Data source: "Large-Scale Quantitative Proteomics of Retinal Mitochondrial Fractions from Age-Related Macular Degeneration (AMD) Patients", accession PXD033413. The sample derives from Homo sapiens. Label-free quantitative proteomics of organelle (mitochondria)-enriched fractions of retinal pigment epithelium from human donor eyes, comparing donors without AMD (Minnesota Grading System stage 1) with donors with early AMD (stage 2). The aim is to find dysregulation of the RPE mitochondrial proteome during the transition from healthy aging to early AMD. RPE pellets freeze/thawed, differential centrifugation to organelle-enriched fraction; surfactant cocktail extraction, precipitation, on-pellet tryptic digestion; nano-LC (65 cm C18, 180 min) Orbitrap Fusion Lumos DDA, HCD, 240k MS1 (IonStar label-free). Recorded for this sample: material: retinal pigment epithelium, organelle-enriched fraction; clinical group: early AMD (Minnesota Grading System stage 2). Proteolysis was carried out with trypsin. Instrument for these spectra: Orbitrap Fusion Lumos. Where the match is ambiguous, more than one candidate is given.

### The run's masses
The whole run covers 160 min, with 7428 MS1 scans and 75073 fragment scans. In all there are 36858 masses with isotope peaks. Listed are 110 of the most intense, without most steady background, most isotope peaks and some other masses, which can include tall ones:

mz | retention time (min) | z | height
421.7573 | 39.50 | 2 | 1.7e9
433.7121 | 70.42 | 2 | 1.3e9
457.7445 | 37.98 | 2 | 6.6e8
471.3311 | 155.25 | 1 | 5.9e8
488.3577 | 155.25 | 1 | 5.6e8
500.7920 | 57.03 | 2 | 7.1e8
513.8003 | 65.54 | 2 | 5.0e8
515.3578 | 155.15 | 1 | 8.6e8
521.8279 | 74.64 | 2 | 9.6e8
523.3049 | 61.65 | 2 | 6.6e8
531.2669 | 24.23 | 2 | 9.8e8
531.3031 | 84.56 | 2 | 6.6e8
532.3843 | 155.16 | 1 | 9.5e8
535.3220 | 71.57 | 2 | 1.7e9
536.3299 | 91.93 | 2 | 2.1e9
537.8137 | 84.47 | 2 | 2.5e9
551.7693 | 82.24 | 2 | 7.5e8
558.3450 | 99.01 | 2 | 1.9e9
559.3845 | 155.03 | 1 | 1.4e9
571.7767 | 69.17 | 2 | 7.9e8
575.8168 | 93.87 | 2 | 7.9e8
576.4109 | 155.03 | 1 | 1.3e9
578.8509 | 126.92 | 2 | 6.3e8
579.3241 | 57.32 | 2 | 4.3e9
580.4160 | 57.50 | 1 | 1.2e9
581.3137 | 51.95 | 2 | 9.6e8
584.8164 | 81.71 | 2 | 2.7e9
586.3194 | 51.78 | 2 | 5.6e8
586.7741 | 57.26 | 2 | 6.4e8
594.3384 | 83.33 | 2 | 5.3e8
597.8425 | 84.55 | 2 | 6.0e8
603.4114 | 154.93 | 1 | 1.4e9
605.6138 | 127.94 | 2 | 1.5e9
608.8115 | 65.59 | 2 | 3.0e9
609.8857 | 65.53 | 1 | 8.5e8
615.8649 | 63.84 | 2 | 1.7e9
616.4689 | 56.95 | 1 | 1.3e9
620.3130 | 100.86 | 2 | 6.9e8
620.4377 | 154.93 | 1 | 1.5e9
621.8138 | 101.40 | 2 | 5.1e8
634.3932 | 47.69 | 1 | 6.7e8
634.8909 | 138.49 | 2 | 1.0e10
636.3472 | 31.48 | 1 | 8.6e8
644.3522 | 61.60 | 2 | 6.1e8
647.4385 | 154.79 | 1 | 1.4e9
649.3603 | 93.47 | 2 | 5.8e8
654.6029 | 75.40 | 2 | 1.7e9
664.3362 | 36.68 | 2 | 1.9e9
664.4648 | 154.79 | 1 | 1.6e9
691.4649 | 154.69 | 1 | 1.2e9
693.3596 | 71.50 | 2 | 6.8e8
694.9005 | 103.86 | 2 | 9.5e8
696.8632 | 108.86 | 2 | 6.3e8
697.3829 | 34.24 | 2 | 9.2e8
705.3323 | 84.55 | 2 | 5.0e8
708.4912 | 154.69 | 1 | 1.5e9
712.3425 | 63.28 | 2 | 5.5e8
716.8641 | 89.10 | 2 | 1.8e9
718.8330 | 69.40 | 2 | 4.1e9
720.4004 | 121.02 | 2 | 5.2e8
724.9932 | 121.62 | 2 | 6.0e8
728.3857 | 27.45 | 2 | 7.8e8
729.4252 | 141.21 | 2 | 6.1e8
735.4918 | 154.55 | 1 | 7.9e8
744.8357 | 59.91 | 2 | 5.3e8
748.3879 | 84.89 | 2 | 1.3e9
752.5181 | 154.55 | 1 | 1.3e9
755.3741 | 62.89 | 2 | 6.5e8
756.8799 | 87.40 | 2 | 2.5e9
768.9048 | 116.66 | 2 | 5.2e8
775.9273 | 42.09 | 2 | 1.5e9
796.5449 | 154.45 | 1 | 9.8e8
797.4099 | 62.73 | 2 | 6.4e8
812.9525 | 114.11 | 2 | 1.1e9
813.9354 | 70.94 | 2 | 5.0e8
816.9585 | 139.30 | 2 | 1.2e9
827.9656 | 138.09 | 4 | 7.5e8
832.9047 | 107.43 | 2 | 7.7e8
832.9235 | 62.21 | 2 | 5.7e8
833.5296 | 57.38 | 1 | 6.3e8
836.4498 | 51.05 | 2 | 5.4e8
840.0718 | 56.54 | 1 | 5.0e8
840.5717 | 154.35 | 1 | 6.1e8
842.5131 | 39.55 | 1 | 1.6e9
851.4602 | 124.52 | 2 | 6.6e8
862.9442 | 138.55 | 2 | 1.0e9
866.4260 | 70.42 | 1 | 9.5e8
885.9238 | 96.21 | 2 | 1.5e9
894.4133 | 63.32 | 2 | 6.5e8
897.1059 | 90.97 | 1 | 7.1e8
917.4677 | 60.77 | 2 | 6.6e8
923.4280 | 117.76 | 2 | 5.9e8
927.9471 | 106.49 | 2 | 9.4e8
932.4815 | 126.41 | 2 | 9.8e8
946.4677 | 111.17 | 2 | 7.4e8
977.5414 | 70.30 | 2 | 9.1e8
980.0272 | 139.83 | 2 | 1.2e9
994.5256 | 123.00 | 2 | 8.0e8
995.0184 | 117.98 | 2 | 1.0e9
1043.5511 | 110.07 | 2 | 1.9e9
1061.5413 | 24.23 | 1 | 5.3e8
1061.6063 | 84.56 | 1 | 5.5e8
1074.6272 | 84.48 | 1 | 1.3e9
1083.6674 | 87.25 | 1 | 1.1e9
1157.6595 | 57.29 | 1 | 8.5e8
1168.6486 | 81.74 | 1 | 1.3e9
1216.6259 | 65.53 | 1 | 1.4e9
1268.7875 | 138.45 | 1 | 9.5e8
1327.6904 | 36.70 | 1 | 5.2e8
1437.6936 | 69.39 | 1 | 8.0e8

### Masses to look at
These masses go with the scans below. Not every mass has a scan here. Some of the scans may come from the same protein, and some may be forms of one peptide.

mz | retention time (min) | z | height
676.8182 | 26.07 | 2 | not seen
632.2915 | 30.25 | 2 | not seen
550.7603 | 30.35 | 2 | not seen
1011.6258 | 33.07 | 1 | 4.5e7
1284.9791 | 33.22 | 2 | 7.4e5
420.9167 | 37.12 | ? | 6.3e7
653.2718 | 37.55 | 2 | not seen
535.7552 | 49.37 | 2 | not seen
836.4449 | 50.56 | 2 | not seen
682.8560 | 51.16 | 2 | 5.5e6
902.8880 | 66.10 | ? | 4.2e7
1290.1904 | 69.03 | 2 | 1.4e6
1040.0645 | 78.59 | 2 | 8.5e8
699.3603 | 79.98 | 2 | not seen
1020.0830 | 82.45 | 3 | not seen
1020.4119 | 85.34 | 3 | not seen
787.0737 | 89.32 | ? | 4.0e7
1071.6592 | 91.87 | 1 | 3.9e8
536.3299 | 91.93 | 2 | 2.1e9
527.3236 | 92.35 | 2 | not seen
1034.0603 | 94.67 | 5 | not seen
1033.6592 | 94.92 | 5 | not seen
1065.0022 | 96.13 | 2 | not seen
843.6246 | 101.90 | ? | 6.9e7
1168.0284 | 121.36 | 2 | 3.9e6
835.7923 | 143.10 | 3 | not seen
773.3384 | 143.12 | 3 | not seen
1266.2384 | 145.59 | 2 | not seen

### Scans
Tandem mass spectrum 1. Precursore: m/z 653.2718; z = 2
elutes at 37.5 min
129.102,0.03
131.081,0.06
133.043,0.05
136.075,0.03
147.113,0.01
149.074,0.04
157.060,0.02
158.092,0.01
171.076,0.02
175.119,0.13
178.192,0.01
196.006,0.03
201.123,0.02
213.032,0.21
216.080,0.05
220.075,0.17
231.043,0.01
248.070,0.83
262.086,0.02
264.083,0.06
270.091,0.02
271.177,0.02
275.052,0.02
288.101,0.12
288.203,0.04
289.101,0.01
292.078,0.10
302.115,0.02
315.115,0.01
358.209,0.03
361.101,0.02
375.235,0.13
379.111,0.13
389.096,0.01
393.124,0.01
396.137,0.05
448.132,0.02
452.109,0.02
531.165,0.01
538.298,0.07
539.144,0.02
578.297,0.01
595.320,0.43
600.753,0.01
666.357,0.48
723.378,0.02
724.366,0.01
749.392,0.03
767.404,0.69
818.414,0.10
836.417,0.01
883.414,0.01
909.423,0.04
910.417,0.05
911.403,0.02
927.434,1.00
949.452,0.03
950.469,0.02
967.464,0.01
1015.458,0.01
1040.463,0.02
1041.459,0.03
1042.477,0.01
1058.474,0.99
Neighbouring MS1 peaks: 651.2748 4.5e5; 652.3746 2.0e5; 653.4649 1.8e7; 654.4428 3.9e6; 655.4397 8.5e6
Peptide call: SC(+57.02)MC(+57.02)TAGYSLR
Certainty: very strong
Annotated peaks: 927.434 (y8), 1058.474 (y9), 248.070 (b2), 767.404 (y7), 666.357 (y6), 595.320 (y5), 220.075 (a2), 175.119 (y1), 375.235 (y3), 379.111 (b3), 292.078 (int. C(+57.02)M), 538.298 (y4), 264.083 (int. C(+57.02)M-CO), 133.043 (C(cam) immonium), 288.203 (y2), 909.423 (y8-H2O), 358.209 (y3-NH3), 749.392 (y7-H2O), 1041.459 (y9-H2O M+1), 136.075 (Y immonium), 271.177 (y2-NH3), 262.086 (int. C(+57.02)T), 1040.463 (y9-H2O), 361.101 (b3-H2O), 452.109 (int. C(+57.02)MC(+57.02)), 201.123 (int. SL), 539.144 (b4), 600.753 (y10-H2O++), 158.092 (y1-NH3), 578.297 (y5-NH3), 393.124 (int. MC(+57.02)T)

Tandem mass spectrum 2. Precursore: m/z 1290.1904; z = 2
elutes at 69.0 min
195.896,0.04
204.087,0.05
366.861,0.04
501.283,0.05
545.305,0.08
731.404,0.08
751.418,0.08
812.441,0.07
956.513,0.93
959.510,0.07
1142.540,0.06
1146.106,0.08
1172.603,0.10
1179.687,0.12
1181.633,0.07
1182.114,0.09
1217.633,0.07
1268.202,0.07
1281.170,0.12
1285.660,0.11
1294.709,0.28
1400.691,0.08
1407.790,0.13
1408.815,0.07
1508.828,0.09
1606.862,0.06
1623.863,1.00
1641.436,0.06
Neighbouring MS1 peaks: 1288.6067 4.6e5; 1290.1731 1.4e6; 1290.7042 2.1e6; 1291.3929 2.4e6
Peptide call: VASSRLHTTLLDITDPQSVQQAAK
Certainty: strong
Annotated peaks: 1623.863 (b15), 956.513 (y9), 1294.709 (b12), 1407.790 (b13), 1281.170 (precursor-H2O++), 1179.687 (b11), 1285.660 (y12), 1172.603 (y11), 1508.828 (b14), 545.305 (y5), 1400.691 (y13), 731.404 (y7), 751.418 (b7), 1146.106 (b21++), 1181.633 (b22++), 812.441 (b15++), 959.510 (b18-H2O++), 1606.862 (b15-NH3), 501.283 (b5)

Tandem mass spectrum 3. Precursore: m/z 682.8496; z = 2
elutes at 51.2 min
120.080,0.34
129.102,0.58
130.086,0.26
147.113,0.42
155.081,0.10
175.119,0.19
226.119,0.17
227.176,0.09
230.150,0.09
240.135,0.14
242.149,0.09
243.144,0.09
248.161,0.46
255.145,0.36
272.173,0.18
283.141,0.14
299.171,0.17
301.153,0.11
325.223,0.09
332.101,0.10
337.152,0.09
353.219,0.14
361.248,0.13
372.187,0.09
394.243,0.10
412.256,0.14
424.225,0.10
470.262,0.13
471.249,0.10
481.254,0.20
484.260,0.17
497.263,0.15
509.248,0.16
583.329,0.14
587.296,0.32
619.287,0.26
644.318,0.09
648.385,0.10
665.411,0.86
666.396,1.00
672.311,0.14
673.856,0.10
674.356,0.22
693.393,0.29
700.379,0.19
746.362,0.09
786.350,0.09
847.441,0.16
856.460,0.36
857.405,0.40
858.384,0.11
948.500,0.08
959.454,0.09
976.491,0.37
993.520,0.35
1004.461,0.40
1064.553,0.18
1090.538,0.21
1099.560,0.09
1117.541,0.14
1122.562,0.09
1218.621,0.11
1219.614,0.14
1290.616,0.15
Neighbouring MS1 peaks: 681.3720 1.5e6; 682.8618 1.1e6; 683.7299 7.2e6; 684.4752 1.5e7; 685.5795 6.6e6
Peptide call: ATQAHYGGAFLTK
Certainty: very strong
Annotated peaks: 129.102 (y1-H2O), 248.161 (y2), 147.113 (y1), 857.405 (b9), 1004.461 (b10), 976.491 (y9-NH3), 856.460 (y8), 993.520 (y9), 120.080 (F immonium), 693.393 (y7), 130.086 (y1-NH3), 481.254 (a5), 1064.553 (y10), 509.248 (b5), 497.263 (y9++), 283.141 (b3-H2O), 1117.541 (b11), 672.311 (b6), 361.248 (y3), 301.153 (b3), 155.081 (b2-H2O), 673.856 (precursor-H2O++), 372.187 (b4), 644.318 (a6), 786.350 (b8), 230.150 (y2-H2O)

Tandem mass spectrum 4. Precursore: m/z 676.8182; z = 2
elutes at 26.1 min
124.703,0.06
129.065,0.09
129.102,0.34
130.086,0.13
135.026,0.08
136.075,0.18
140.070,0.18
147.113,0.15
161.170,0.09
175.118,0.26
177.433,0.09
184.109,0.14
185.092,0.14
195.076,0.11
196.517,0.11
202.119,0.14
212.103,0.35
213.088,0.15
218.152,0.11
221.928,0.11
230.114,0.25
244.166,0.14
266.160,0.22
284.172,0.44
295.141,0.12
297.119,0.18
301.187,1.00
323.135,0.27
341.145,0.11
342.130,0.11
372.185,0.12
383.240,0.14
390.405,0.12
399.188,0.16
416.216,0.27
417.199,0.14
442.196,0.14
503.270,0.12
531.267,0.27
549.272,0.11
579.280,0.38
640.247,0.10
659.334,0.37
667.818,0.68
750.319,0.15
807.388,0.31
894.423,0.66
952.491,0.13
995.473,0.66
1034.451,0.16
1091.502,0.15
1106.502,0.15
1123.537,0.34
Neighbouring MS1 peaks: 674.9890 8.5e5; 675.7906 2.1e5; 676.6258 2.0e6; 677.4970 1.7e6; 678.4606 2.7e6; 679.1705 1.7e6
Peptide call: QTQTSEVYDGPK
Certainty: very strong
Annotated peaks: 301.187 (y3), 667.818 (precursor-H2O++), 894.423 (y8), 995.473 (y9), 579.280 (y5), 212.103 (b2-H2O), 129.102 (y1-H2O), 1123.537 (y10), 807.388 (y7), 416.216 (y4), 230.114 (b2), 136.075 (Y immonium), 1034.451 (b9-H2O), 399.188 (y4-NH3), 1106.502 (y10-NH3), 213.088 (b2-NH3), 147.113 (y1), 417.199 (int. TSEV), 442.196 (b4-NH3), 244.166 (y2), 202.119 (a2), 130.086 (y1-NH3), 341.145 (b3-NH3)

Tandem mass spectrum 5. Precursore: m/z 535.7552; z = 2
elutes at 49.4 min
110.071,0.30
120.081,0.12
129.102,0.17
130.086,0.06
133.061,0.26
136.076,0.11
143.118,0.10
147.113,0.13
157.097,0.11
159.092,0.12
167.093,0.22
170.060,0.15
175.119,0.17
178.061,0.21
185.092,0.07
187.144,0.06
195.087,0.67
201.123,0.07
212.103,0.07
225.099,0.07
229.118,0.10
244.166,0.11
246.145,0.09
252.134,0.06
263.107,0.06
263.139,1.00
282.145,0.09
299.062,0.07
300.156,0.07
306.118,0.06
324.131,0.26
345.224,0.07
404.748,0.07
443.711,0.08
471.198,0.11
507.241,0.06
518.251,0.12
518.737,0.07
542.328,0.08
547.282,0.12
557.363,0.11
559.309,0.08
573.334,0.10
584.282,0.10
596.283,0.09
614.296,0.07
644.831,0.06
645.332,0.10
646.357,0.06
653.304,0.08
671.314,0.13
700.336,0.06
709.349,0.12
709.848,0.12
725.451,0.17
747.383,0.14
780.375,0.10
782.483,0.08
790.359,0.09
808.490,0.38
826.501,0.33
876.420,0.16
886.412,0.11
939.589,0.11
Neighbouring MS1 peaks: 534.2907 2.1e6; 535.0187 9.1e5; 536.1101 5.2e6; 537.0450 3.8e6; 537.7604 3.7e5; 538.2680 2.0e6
Peptide call: GHEFLSHPF
Certainty: very strong
Annotated peaks: 263.139 (y2), 195.087 (b2), 110.071 (H immonium), 324.131 (b3), 167.093 (a2), 876.420 (y7), 747.383 (y6), 671.314 (b6), 120.081 (F immonium), 471.198 (b4), 584.282 (b5), 790.359 (b7-H2O), 653.304 (b6-H2O), 306.118 (b3-H2O), 507.241 (y8++)

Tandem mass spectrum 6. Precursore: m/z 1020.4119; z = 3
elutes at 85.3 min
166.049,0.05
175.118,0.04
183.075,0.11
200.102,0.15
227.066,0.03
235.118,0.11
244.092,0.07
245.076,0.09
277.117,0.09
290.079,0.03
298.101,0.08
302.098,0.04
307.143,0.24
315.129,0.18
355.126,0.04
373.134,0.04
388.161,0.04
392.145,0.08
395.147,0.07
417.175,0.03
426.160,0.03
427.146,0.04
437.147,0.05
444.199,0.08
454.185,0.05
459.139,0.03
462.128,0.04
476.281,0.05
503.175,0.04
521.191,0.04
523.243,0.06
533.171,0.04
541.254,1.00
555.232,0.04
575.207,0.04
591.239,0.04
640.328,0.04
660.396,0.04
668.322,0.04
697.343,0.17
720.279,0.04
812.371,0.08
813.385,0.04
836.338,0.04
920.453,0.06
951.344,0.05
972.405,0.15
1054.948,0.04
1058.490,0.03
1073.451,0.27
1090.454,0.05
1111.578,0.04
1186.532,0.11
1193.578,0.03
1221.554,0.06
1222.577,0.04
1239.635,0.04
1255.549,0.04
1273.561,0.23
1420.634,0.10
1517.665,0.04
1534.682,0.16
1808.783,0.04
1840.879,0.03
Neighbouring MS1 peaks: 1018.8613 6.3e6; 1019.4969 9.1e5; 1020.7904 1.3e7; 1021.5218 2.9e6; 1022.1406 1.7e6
Peptide call: AQDEFEC(+57.02)AN(+0.98)GEC(+57.02)INFSLTC(+57.02)DGVPHC(+57.02)K
Certainty: strong
Annotated peaks: 541.254 (y4), 1073.451 (y9), 307.143 (y2), 1273.561 (y11), 315.129 (b3), 697.343 (y6), 1534.682 (y13), 200.102 (b2), 972.405 (y8), 235.118 (int. PH), 183.075 (b2-NH3), 1186.532 (y10), 1420.634 (y12), 277.117 (int. EF), 245.076 (int. DE), 812.371 (y7), 444.199 (y3), 392.145 (int. DEF), 298.101 (b3-NH3), 395.147 (int. PHC(+57.02)), 244.092 (int. QD), 523.243 (y4-H2O), 951.344 (b8), 437.147 (int. FEC(+57.02)), 1090.454 (y19++), 462.128 (int. N(+0.98)GEC(+57.02)), 521.191 (int. DEFE), 1517.665 (y13-NH3), 427.146 (b4-NH3), 591.239 (b5), 373.134 (int. QDE), 640.328 (y5), 1255.549 (y11-H2O), 302.098 (int. N(+0.98)GE), 355.126 (int. QDE-H2O), 720.279 (b6), 1054.948 (y18++), 227.066 (int. DE-H2O), 290.079 (int. EC(+57.02)), 426.160 (b4-H2O)

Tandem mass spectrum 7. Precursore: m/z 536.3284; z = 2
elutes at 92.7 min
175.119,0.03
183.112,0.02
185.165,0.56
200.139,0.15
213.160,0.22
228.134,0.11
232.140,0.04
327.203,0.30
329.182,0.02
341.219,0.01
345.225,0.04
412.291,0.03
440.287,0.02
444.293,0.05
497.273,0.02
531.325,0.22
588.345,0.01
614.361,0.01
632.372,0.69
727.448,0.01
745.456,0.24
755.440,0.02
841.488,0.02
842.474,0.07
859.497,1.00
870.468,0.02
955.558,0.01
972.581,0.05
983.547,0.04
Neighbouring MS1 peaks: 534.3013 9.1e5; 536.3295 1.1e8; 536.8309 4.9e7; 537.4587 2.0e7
Peptide call: VINITSVLGR
Certainty: very strong
Annotated peaks: 859.497 (y8), 632.372 (y6), 185.165 (a2), 327.203 (b3), 745.456 (y7), 213.160 (b2), 531.325 (y5), 200.139 (int. IN-CO), 228.134 (int. IN), 842.474 (y8-NH3), 972.581 (y9), 444.293 (y4), 345.225 (y3), 232.140 (y2), 412.291 (a4), 175.119 (y1), 440.287 (b4), 329.182 (int. NIT), 841.488 (y8-H2O), 341.219 (int. INI), 955.558 (y9-NH3), 614.361 (y6-H2O)

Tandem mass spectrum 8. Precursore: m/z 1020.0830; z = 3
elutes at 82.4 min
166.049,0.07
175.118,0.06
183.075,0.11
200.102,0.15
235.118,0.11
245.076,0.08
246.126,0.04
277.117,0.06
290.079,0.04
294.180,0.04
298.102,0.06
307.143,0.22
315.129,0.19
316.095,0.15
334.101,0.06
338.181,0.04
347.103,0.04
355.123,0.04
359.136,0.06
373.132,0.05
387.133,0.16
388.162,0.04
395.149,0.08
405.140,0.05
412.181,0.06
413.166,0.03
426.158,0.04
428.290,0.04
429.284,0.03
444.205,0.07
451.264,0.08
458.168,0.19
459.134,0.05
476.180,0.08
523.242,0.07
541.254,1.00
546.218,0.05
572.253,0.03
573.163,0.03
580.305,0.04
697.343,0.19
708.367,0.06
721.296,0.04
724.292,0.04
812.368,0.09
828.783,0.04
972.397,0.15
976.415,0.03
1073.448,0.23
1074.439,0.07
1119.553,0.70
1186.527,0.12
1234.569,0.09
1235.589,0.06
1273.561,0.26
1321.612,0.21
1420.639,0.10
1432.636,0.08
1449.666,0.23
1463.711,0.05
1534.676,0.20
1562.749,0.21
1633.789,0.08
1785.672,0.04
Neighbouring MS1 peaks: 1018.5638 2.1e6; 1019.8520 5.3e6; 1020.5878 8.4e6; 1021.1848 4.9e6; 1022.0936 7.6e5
Against scan 6, the neutral mass is about 0.99 Da lighter. Shared peaks include that scan's y6, y7, y8, y9, y10, y11, y12 and y13.
Peptide call: AQDEFEC(+57.02)ANGEC(+57.02)INFSLTC(+57.02)DGVPHC(+57.02)K
Certainty: very strong
Annotated peaks: 541.254 (y4), 1273.561 (y11), 1073.448 (y9), 307.143 (y2), 1534.676 (y13), 697.343 (y6), 315.129 (b3), 200.102 (b2), 972.397 (y8), 1186.527 (y10), 183.075 (b2-NH3), 235.118 (int. PH), 1420.639 (y12), 812.368 (y7), 245.076 (int. DE), 395.149 (int. PHC(+57.02)), 523.242 (y4-H2O), 444.205 (y3), 298.102 (b3-NH3), 277.117 (int. EF), 373.132 (int. QDE), 290.079 (int. EC(+57.02)), 355.123 (int. QDE-H2O), 426.158 (b4-H2O), 388.162 (int. C(+57.02)IN), 347.103 (int. GEC(+57.02)), 1785.672 (b15)
Probable co-eluting peptide: EGM(+15.99)AALQSDPWQQELYR, charge 2, m/z 1019.47; its peaks: 175.118 (y1), 338.181 (y2), 405.140 (b4), 451.264 (y3), 476.180 (b5), 580.305 (y4), 708.367 (y5), 1119.553 (y8), 1321.612 (y10), 1449.666 (y11), 1562.749 (y12), 1633.789 (y13)

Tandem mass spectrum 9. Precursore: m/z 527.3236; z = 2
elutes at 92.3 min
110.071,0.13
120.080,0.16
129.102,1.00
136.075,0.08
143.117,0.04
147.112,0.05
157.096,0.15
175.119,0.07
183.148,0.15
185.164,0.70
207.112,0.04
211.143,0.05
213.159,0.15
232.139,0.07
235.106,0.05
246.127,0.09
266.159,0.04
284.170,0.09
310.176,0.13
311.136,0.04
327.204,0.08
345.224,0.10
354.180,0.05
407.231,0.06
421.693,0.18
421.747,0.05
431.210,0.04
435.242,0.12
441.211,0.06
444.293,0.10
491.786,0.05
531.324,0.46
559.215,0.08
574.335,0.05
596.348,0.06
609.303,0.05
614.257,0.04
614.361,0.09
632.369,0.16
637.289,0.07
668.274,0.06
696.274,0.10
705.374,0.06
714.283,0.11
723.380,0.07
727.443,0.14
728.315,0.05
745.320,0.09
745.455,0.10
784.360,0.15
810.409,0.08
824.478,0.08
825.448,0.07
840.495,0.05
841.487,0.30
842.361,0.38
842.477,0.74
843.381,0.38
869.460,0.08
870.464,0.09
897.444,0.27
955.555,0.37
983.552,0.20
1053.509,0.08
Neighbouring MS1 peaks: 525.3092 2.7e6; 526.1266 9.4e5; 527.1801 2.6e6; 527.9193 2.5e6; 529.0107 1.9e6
Relative to scan 7, the neutral mass is about 18.01 Da lighter. Recurring here: scan 7's b2, b3, y1, y2, y3, y4 and y5. Moved by the same mass: that scan's y6 to 614.361, y7 to 727.443, y8 to 841.487.
Peptide call: VINIT(-18.01)SVLGR
Certainty: moderate
Annotated peaks: 185.164 (a2), 531.324 (y5), 841.487 (y8), 213.159 (b2), 727.443 (y7), 310.176 (b3-NH3), 345.224 (y3), 444.293 (y4), 614.361 (y6), 327.204 (b3), 175.119 (y1), 232.139 (y2), 596.348 (y6-H2O)

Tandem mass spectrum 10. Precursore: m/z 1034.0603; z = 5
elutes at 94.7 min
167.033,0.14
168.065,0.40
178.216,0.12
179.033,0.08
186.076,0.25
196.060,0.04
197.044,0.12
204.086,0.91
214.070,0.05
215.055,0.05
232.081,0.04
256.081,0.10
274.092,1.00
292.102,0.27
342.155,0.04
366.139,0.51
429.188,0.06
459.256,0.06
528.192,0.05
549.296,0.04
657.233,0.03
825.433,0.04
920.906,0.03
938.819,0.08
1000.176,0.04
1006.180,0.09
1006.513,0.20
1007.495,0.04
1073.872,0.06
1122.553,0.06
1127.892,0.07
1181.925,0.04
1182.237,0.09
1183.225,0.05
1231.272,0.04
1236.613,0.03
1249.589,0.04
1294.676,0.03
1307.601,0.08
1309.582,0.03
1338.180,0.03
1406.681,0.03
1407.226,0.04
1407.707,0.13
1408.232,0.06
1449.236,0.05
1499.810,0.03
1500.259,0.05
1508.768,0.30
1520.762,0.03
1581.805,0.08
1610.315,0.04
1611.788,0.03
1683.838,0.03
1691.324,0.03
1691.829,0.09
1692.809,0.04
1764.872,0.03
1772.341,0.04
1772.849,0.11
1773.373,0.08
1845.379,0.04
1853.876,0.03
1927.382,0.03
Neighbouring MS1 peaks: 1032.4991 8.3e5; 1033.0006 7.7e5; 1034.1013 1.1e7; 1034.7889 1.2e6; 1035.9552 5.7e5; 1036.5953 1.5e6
Peptide call: FGHSPLVN(+2350.83)LTGGLSHASDVVLYHQHK at M+2
Certainty: strong
Annotated peaks: 274.092 (NeuAc-H2O), 204.086 (HexNAc), 366.139 (HexHexNAc), 168.065 (HexNAc-2H2O), 1508.768 (Y1++), 292.102 (NeuAc), 186.076 (HexNAc-H2O), 1006.513 (Y1+++ M+1), 1772.849 (b18-H2O), 1006.180 (Y1+++), 1691.829 (Y3++ M+1), 1581.805 (Y1+Fuc++), 1127.892 (Y3+++), 1122.553 (Y2+Fuc+++), 1073.872 (Y2+++), 429.188 (b4), 528.192 (Hex2HexNAc), 1772.341 (Y4++), 1407.226 (Y0++), 342.155 (b3), 1610.315 (Y2++), 549.296 (y4), 825.433 (y6), 1691.324 (Y3++), 1520.762 (y13), 657.233 (HexHexNAcNeuAc)

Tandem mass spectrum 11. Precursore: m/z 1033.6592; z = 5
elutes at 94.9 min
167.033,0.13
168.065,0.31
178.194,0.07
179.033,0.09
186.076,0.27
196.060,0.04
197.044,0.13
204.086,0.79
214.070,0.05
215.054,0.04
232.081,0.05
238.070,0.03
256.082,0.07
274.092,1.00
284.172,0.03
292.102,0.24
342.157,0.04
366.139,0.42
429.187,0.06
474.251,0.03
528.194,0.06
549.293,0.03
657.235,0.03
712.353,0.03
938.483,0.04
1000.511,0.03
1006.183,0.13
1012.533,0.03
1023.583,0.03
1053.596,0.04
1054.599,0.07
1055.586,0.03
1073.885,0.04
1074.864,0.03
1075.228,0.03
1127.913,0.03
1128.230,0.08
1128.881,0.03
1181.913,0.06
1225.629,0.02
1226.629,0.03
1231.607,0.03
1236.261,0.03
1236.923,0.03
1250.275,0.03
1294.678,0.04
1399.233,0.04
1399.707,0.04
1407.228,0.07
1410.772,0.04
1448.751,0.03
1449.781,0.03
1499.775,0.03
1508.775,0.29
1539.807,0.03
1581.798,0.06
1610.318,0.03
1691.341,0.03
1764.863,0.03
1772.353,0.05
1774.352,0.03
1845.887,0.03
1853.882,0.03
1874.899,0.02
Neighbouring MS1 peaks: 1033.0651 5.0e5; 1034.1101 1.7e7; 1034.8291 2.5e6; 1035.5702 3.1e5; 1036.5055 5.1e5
Peptide call: FGHSPLVN(+2350.83)LTGGLSHASDVVLYHQHK
Certainty: strong
Annotated peaks: 274.092 (NeuAc-H2O), 204.086 (HexNAc), 366.139 (HexHexNAc), 168.065 (HexNAc-2H2O), 1508.775 (Y1++), 186.076 (HexNAc-H2O), 292.102 (NeuAc), 1006.183 (Y1+++), 1407.228 (Y0++), 1581.798 (Y1+Fuc++), 429.187 (b4), 528.194 (Hex2HexNAc), 1181.913 (Y4+++), 1772.353 (Y4++), 938.483 (Y0+++), 1073.885 (Y2+++), 342.157 (b3), 1691.341 (Y3++), 1127.913 (Y3+++), 474.251 (b9-H2O++), 549.293 (y4), 1610.318 (Y2++), 657.235 (HexHexNAcNeuAc), 1023.583 (y8), 1226.629 (y10 M+1), 712.353 (y5), 1499.775 (b15-H2O), 284.172 (y2), 1225.629 (y10)

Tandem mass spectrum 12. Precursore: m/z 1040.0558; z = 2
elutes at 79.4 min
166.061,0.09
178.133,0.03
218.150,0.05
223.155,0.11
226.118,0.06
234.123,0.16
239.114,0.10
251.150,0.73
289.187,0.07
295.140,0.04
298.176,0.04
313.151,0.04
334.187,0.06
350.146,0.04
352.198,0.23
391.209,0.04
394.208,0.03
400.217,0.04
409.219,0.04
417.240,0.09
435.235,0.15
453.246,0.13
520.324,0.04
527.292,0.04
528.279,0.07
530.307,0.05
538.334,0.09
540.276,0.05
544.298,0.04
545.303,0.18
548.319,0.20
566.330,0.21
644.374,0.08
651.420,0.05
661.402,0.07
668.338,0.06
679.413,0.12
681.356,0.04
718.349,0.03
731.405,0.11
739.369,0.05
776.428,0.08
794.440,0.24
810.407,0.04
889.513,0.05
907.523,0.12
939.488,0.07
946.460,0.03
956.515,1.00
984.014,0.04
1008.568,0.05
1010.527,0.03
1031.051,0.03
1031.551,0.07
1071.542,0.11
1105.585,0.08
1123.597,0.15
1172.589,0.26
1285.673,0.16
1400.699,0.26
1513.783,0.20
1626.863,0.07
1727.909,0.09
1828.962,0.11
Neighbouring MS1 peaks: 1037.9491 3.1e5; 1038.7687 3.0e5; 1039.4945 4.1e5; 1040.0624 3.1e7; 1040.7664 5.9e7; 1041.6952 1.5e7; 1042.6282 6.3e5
Compared with scan 2, the neutral mass is about 500.27 Da lighter. Shared peaks include that scan's y5, y7, y9, y11, y12 and y13. Shifted by that mass: scan 2's b7 to 251.150 (b2 here), b11 to 679.413 (b6 here), b12 to 794.440 (b7 here), b13 to 907.523 (b8 here), b14 to 1008.568 (b9 here).
Peptide call: LHTTLLDITDPQSVQQAAK
Certainty: very strong
Annotated peaks: 956.515 (y9), 251.150 (b2), 1400.699 (y13), 1172.589 (y11), 794.440 (b7), 352.198 (b3), 566.330 (b5), 548.319 (b5-H2O), 1513.783 (y14), 545.303 (y5), 1285.673 (y12), 1123.597 (b10), 435.235 (b4-H2O), 453.246 (b4), 907.523 (b8), 679.413 (b6), 223.155 (a2), 731.405 (y7), 1071.542 (y10), 1828.962 (y17), 239.114 (int. HT), 538.334 (a5), 1727.909 (y16), 1105.585 (b10-H2O), 776.428 (b7-H2O), 644.374 (y6), 528.279 (y5-NH3), 1031.551 (precursor-NH3++), 939.488 (y9-NH3), 661.402 (b6-H2O), 289.187 (y3), 1626.863 (y15), 668.338 (int. PQSVQQ), 226.118 (int. PQ), 334.187 (b3-H2O), 1008.568 (b9), 889.513 (b8-H2O), 651.420 (a6), 218.150 (y2), 540.276 (int. PQSVQ), 400.217 (y4-NH3), 295.140 (int. PQS-H2O), 313.151 (int. PQS), 1031.051 (precursor-H2O++)

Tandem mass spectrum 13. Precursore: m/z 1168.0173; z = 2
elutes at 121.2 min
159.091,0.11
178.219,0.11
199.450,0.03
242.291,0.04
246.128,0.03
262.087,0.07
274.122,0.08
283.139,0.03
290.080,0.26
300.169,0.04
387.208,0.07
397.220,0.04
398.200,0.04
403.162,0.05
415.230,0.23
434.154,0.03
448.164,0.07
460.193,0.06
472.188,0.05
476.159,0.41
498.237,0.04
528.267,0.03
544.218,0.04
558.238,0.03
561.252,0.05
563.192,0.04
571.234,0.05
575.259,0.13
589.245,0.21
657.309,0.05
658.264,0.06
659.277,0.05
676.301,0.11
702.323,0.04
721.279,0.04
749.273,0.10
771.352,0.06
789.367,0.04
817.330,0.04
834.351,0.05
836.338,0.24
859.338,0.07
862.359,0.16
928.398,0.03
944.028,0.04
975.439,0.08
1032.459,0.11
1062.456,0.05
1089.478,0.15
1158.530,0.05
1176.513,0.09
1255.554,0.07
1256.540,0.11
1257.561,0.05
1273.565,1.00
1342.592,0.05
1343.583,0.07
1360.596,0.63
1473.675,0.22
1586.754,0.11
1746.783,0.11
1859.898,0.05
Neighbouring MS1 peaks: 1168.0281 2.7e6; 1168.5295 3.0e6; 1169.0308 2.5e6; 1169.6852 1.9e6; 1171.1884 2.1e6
Peptide call: C(+57.02)EWLC(+57.02)LLSPSGPVC(+57.02)TC(+57.02)PNGK
Certainty: very strong
Annotated peaks: 1273.565 (y12), 1360.596 (y13), 476.159 (b3), 290.080 (b2), 836.338 (y7), 415.230 (y4), 1473.675 (y14), 589.245 (b4), 862.359 (b6), 1089.478 (y10), 575.259 (y5), 1256.540 (y12-NH3), 1032.459 (y9), 1746.783 (y16), 676.301 (y6), 159.091 (W immonium), 1586.754 (y15), 749.273 (b5), 1176.513 (y11), 274.122 (int. LC(+57.02)), 975.439 (b7), 387.208 (int. LC(+57.02)L), 262.087 (a2), 1343.583 (y13-NH3), 448.164 (a3), 1255.554 (y12-H2O), 1342.592 (y13-H2O), 1859.898 (y17), 561.252 (a4), 571.234 (b4-H2O), 659.277 (y6-NH3), 721.279 (a5), 398.200 (y4-NH3), 300.169 (int. WL), 397.220 (y4-H2O), 246.128 (int. LC(+57.02)-CO), 558.238 (y5-NH3)

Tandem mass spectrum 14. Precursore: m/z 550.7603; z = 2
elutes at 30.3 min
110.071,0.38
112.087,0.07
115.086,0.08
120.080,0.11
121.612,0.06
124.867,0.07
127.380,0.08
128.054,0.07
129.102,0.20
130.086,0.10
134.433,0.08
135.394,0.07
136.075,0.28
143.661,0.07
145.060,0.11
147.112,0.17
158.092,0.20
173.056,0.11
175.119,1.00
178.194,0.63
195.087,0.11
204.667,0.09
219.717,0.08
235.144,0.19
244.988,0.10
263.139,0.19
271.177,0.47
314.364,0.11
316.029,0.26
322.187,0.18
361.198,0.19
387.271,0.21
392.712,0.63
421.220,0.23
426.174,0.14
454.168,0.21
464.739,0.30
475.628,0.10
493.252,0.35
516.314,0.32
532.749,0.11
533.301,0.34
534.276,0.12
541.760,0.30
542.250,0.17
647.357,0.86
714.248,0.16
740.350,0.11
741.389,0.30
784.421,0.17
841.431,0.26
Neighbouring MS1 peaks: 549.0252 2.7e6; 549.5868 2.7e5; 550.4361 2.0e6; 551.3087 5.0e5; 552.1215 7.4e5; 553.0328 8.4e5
Peptide call: DGSGHMEVLR
Certainty: very strong
Annotated peaks: 175.119 (y1), 647.357 (y5), 392.712 (y6++), 271.177 (y2-NH3), 110.071 (H immonium), 493.252 (y9++), 516.314 (y4), 464.739 (y8++), 541.760 (precursor-H2O++), 841.431 (y7), 421.220 (y7++), 454.168 (b5), 387.271 (y3), 158.092 (y1-NH3), 542.250 (precursor-NH3++), 784.421 (y6), 714.248 (b7), 426.174 (a5), 173.056 (b2), 195.087 (int. GH), 145.060 (a2), 112.087 (R-NH3 immonium)

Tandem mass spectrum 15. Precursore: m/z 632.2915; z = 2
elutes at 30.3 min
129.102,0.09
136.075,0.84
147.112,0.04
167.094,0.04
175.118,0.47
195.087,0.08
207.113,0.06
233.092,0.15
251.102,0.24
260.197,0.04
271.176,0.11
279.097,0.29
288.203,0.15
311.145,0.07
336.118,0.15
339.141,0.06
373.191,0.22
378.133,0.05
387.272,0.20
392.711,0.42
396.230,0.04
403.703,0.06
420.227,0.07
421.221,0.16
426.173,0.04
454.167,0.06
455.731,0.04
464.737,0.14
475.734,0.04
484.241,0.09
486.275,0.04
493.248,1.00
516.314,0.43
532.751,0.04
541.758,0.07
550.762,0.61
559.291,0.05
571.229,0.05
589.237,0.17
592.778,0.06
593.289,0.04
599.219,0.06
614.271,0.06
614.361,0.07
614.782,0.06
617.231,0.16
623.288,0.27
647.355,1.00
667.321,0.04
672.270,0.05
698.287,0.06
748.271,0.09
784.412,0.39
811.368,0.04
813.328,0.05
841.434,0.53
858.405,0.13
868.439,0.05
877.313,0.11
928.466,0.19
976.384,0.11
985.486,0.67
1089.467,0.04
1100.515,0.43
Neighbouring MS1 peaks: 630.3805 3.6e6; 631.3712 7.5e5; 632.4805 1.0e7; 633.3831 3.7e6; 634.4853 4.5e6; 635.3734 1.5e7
Relative to scan 14, the neutral mass is about 163.06 Da heavier. The peaks in common include scan 14's y4, y5, y6, y6++, y7, y7++, y8++ and y9++. Moved by the same mass: that scan's b2 to 336.118 (b3 here), b5 to 617.231 (b6 here), b7 to 877.313 (b8 here).
Peptide call: YDGSGHMEVLR
Certainty: very strong
Annotated peaks: 647.355 (y5), 493.248 (y9++), 136.075 (Y immonium), 985.486 (y9), 550.762 (y10++), 841.434 (y7), 175.118 (y1), 1100.515 (y10), 516.314 (y4), 392.711 (y6++), 784.412 (y6), 279.097 (b2), 623.288 (precursor-H2O++), 251.102 (a2), 387.272 (y3), 928.466 (y8), 589.237 (a6), 617.231 (b6), 421.221 (y7++), 288.203 (y2), 336.118 (b3), 464.737 (y8++), 271.176 (y2-NH3), 877.313 (b8), 976.384 (b9), 484.241 (y9-H2O++), 748.271 (b7), 195.087 (int. GH), 541.758 (y10-H2O++), 339.141 (int. GSGH), 599.219 (b6-H2O), 167.094 (int. GH-CO), 1089.467 (b10), 455.731 (y8-H2O++)

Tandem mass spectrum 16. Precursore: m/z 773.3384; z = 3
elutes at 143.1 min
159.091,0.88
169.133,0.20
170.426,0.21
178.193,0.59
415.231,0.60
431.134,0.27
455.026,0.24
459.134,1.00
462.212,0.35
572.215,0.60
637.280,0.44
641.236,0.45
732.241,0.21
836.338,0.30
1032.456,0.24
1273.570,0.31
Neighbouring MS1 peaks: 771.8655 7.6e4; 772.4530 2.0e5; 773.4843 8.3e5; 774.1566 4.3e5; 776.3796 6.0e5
Peptide call: C(+39.99)EWLC(+57.02)LLSPSGPVC(+57.02)TC(+57.02)PNGK
Certainty: weak
Annotated peaks: 459.134 (b3), 159.091 (W immonium), 415.231 (y4), 572.215 (b4), 637.280 (y12++), 1273.570 (y12), 836.338 (y7), 431.134 (a3), 1032.456 (y9), 732.241 (b5)

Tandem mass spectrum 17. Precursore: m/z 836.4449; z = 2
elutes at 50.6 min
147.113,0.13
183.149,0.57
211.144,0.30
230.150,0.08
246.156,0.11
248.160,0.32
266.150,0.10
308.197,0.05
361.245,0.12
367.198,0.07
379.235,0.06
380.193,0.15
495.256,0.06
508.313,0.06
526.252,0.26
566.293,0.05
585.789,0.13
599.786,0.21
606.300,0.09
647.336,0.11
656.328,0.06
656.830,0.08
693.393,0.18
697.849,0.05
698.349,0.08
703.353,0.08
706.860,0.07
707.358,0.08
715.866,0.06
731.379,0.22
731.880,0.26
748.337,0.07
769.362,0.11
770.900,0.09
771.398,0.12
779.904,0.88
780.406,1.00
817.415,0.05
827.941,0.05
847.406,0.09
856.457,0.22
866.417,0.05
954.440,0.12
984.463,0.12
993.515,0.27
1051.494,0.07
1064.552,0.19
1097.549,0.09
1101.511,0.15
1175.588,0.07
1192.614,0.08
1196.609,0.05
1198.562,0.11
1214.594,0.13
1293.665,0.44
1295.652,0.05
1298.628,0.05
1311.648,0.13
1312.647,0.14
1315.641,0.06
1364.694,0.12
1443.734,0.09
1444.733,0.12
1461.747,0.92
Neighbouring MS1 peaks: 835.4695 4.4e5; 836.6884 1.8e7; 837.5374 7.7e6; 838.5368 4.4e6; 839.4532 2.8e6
Compared with scan 3, this peptide measures about 307.19 Da heavier. Shared peaks include scan 3's y1, y2, y3, y7, y8, y9 and y10. Shifted by that mass: scan 3's b10 to 1311.648 (b13 here).
Peptide call: LPPATQAHYGGAFLTK
Certainty: very strong
Annotated peaks: 780.406 (y15++ M+1), 1461.747 (y14), 779.904 (y15++), 183.149 (a2), 1293.665 (y12), 248.160 (y2), 211.144 (b2), 993.515 (y9), 731.880 (y14++ M+1), 856.457 (y8), 731.379 (y14++), 1064.552 (y10), 693.393 (y7), 1312.647 (b13 M+1), 1311.648 (b13), 147.113 (y1), 771.398 (y15-NH3++), 361.245 (y3), 1444.733 (y14-NH3), 1364.694 (y13), 647.336 (y12++), 266.150 (int. PPA), 770.900 (y15-H2O++), 606.300 (int. PATQAH), 1443.734 (y14-H2O), 230.150 (y2-H2O), 1192.614 (y11), 656.830 (b13++ M+1), 1175.588 (y11-NH3), 367.198 (int. PPAT), 379.235 (b4), 508.313 (y4), 656.328 (b13++), 495.256 (int. PPATQ), 566.293 (int. PPATQA), 827.941 (precursor-NH3++), 308.197 (b3)

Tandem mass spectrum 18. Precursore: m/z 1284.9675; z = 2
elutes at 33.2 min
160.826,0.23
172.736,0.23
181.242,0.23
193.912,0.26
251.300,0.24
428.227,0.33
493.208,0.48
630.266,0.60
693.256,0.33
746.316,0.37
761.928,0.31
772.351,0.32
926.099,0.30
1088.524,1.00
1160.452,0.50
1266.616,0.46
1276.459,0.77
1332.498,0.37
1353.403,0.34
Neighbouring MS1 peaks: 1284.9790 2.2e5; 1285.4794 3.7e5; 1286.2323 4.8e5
Peptide call: QWLC(+57.02)DGSDDC(+57.02)GDGSDEAAHC(+57.02)EGK
Certainty: strong
Annotated peaks: 1276.459 (precursor-NH3++), 630.266 (y5), 1160.452 (y11), 493.208 (y4), 1332.498 (y13), 428.227 (b3), 772.351 (y7)

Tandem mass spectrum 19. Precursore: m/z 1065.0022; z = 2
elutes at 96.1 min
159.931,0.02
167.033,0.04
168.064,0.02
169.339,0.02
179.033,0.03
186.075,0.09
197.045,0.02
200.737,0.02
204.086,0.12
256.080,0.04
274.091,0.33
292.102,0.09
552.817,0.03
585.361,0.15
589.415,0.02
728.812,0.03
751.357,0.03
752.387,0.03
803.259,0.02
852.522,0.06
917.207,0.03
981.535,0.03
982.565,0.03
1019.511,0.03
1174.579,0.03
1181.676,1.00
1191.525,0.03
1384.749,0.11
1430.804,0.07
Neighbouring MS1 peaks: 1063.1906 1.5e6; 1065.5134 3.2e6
Peptide call: no reliable match

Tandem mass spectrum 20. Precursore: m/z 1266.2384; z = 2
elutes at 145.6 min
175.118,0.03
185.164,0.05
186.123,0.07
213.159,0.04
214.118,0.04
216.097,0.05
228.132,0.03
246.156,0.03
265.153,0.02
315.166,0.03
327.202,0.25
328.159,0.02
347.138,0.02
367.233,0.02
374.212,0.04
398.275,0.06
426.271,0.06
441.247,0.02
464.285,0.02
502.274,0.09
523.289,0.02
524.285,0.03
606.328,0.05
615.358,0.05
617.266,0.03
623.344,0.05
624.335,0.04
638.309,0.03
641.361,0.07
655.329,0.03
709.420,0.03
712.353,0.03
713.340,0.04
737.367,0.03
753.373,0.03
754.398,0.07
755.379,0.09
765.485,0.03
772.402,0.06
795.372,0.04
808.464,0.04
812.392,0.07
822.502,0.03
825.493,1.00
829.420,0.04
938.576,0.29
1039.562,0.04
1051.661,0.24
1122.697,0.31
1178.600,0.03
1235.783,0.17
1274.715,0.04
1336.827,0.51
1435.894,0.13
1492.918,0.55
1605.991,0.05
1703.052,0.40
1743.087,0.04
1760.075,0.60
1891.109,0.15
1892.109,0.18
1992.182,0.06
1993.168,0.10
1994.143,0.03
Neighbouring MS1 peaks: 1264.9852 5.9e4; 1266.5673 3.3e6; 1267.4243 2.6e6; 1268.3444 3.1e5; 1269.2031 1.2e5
Peptide call: VLNVNTMGPIGVTLALLPLLQQAR
Certainty: very strong
Annotated peaks: 825.493 (y7), 1760.075 (y17), 1492.918 (y14), 1336.827 (y12), 1703.052 (y16), 1122.697 (y10), 938.576 (y8), 327.202 (b3), 1051.661 (y9), 1892.109 (y18 M+1), 1235.783 (y11), 1891.109 (y18), 1435.894 (y13), 502.274 (y4), 755.379 (b7-NH3), 641.361 (b6), 186.123 (int. NV-CO), 812.392 (b8-NH3), 754.398 (b7-H2O), 426.271 (b4), 772.402 (b7), 1992.182 (y19), 398.275 (a4), 615.358 (y5), 216.097 (int. NT), 623.344 (b6-H2O), 1605.991 (y15), 185.164 (a2), 214.118 (int. NV), 374.212 (y3), 624.335 (b6-NH3), 213.159 (b2), 829.420 (b8), 1039.562 (b10), 808.464 (y7-NH3), 228.132 (int. LN), 315.166 (int. VNT), 246.156 (y2), 175.118 (y1), 347.138 (int. NTM), 441.247 (int. LNVN), 523.289 (b5-NH3), 367.233 (int. PIGV), 328.159 (int. NVN)

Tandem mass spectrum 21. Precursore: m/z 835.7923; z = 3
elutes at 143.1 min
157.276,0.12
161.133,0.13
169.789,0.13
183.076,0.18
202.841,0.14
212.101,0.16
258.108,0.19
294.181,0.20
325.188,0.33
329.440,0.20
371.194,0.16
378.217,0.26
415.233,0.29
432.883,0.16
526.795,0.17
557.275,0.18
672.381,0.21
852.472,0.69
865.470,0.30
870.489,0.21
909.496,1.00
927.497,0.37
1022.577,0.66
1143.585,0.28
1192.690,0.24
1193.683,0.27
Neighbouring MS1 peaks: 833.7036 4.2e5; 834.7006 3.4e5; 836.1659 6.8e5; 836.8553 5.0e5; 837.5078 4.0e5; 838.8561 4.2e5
Peptide call: unidentified

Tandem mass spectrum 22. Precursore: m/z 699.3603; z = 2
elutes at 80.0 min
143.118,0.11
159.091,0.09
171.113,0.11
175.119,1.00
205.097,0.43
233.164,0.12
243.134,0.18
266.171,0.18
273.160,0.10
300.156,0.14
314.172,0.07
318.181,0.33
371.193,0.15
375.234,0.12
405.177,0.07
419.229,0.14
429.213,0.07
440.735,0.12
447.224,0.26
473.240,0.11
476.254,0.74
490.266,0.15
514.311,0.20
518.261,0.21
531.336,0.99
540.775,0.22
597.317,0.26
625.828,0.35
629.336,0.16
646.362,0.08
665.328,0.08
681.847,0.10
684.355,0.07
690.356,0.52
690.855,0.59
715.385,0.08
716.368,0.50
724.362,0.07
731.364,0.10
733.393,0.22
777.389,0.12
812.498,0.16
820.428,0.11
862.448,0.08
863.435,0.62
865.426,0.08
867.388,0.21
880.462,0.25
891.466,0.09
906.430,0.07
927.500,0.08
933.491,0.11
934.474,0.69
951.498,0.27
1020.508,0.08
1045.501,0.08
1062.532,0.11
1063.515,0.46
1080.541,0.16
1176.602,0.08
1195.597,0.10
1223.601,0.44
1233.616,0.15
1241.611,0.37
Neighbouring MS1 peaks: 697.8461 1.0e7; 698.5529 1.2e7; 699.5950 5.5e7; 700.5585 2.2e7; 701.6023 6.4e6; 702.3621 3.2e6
Peptide call: FGLEAFSDSLRR
Certainty: very strong
Annotated peaks: 175.119 (y1), 531.336 (y4), 476.254 (y8++), 934.474 (y8-NH3), 863.435 (y7-NH3), 690.855 (precursor-H2O++ M+1), 690.356 (precursor-H2O++), 716.368 (y6-NH3), 1063.515 (y9-NH3), 1223.601 (b11), 205.097 (b2), 625.828 (y11++), 318.181 (b3), 951.498 (y8), 597.317 (y10++), 447.224 (b4), 880.462 (y7), 733.393 (y6), 540.775 (y9++), 867.388 (b8), 518.261 (b5), 514.311 (y4-NH3), 243.134 (int. LE), 1080.541 (y9), 629.336 (y5-NH3), 1233.616 (y11-NH3), 490.266 (a5), 371.193 (int. GLEA), 419.229 (a4), 300.156 (int. GLE), 440.735 (y7++), 171.113 (int. GL), 143.118 (int. GL-CO), 1062.532 (y9-H2O), 933.491 (y8-H2O), 646.362 (y5), 665.328 (b6), 862.448 (y7-H2O), 715.385 (y6-H2O), 1176.602 (y10-NH3), 314.172 (int. LEA), 429.213 (b4-H2O)

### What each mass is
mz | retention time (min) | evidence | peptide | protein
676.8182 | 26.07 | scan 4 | QTQTSEVYDGPK | PCM1
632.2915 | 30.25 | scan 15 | YDGSGHMEVLR | LRP1
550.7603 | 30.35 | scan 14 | DGSGHMEVLR | LRP1
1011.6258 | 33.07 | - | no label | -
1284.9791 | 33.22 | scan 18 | QWLC(+57.02)DGSDDC(+57.02)GDGSDEAAHC(+57.02)EGK | LRP1
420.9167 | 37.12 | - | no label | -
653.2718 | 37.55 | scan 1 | SC(+57.02)MC(+57.02)TAGYSLR | LRP1
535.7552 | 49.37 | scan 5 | GHEFLSHPF | LRP1
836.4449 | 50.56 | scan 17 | LPPATQAHYGGAFLTK | RDH5
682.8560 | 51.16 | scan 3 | ATQAHYGGAFLTK | RDH5
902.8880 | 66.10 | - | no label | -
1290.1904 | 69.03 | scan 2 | VASSRLHTTLLDITDPQSVQQAAK | RDH5
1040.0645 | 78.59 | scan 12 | LHTTLLDITDPQSVQQAAK | RDH5
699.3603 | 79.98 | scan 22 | FGLEAFSDSLRR | RDH5
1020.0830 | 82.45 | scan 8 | AQDEFEC(+57.02)ANGEC(+57.02)INFSLTC(+57.02)DGVPHC(+57.02)K | LRP1
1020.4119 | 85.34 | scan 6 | AQDEFEC(+57.02)AN(+0.98)GEC(+57.02)INFSLTC(+57.02)DGVPHC(+57.02)K | LRP1
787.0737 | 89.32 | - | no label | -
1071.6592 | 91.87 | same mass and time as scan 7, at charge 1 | VINITSVLGR | RDH5
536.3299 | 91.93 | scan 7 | VINITSVLGR | RDH5
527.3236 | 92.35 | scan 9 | VINIT(-18.01)SVLGR (uncertain) | RDH5, if the peptide is right
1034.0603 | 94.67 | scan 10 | FGHSPLVN(+2350.83)LTGGLSHASDVVLYHQHK at M+2 | LRP1
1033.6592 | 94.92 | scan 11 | FGHSPLVN(+2350.83)LTGGLSHASDVVLYHQHK | LRP1
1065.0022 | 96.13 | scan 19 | no label | -
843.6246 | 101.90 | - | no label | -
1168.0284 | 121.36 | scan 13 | C(+57.02)EWLC(+57.02)LLSPSGPVC(+57.02)TC(+57.02)PNGK | LRP1
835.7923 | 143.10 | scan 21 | no label | -
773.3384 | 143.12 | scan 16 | C(+39.99)EWLC(+57.02)LLSPSGPVC(+57.02)TC(+57.02)PNGK (only a guess) | LRP1, if the peptide is right
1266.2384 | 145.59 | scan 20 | VLNVNTMGPIGVTLALLPLLQQAR | RDH5

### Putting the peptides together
- Scans 1, 5, 6, 8, 10, 11, 13, 14, 15 and 18: 8 peptides of Prolow-density lipoprotein receptor-related protein 1 (LRP1, Q07954). These scans cover residues 1463-1482, 1870-1880, 2526-2551, 2750-2772, 4118-4143 and 4156-4175 of its 4544 residues. Scan 16 may belong here too.
- Scans 2, 3, 7, 12, 17, 20 and 22: 7 peptides of Retinol dehydrogenase 5 (RDH5, Q92781). These scans cover residues 71-94, 132-155, 158-167, 180-191 and 229-244 of its 318 residues. Scan 9 may belong here too.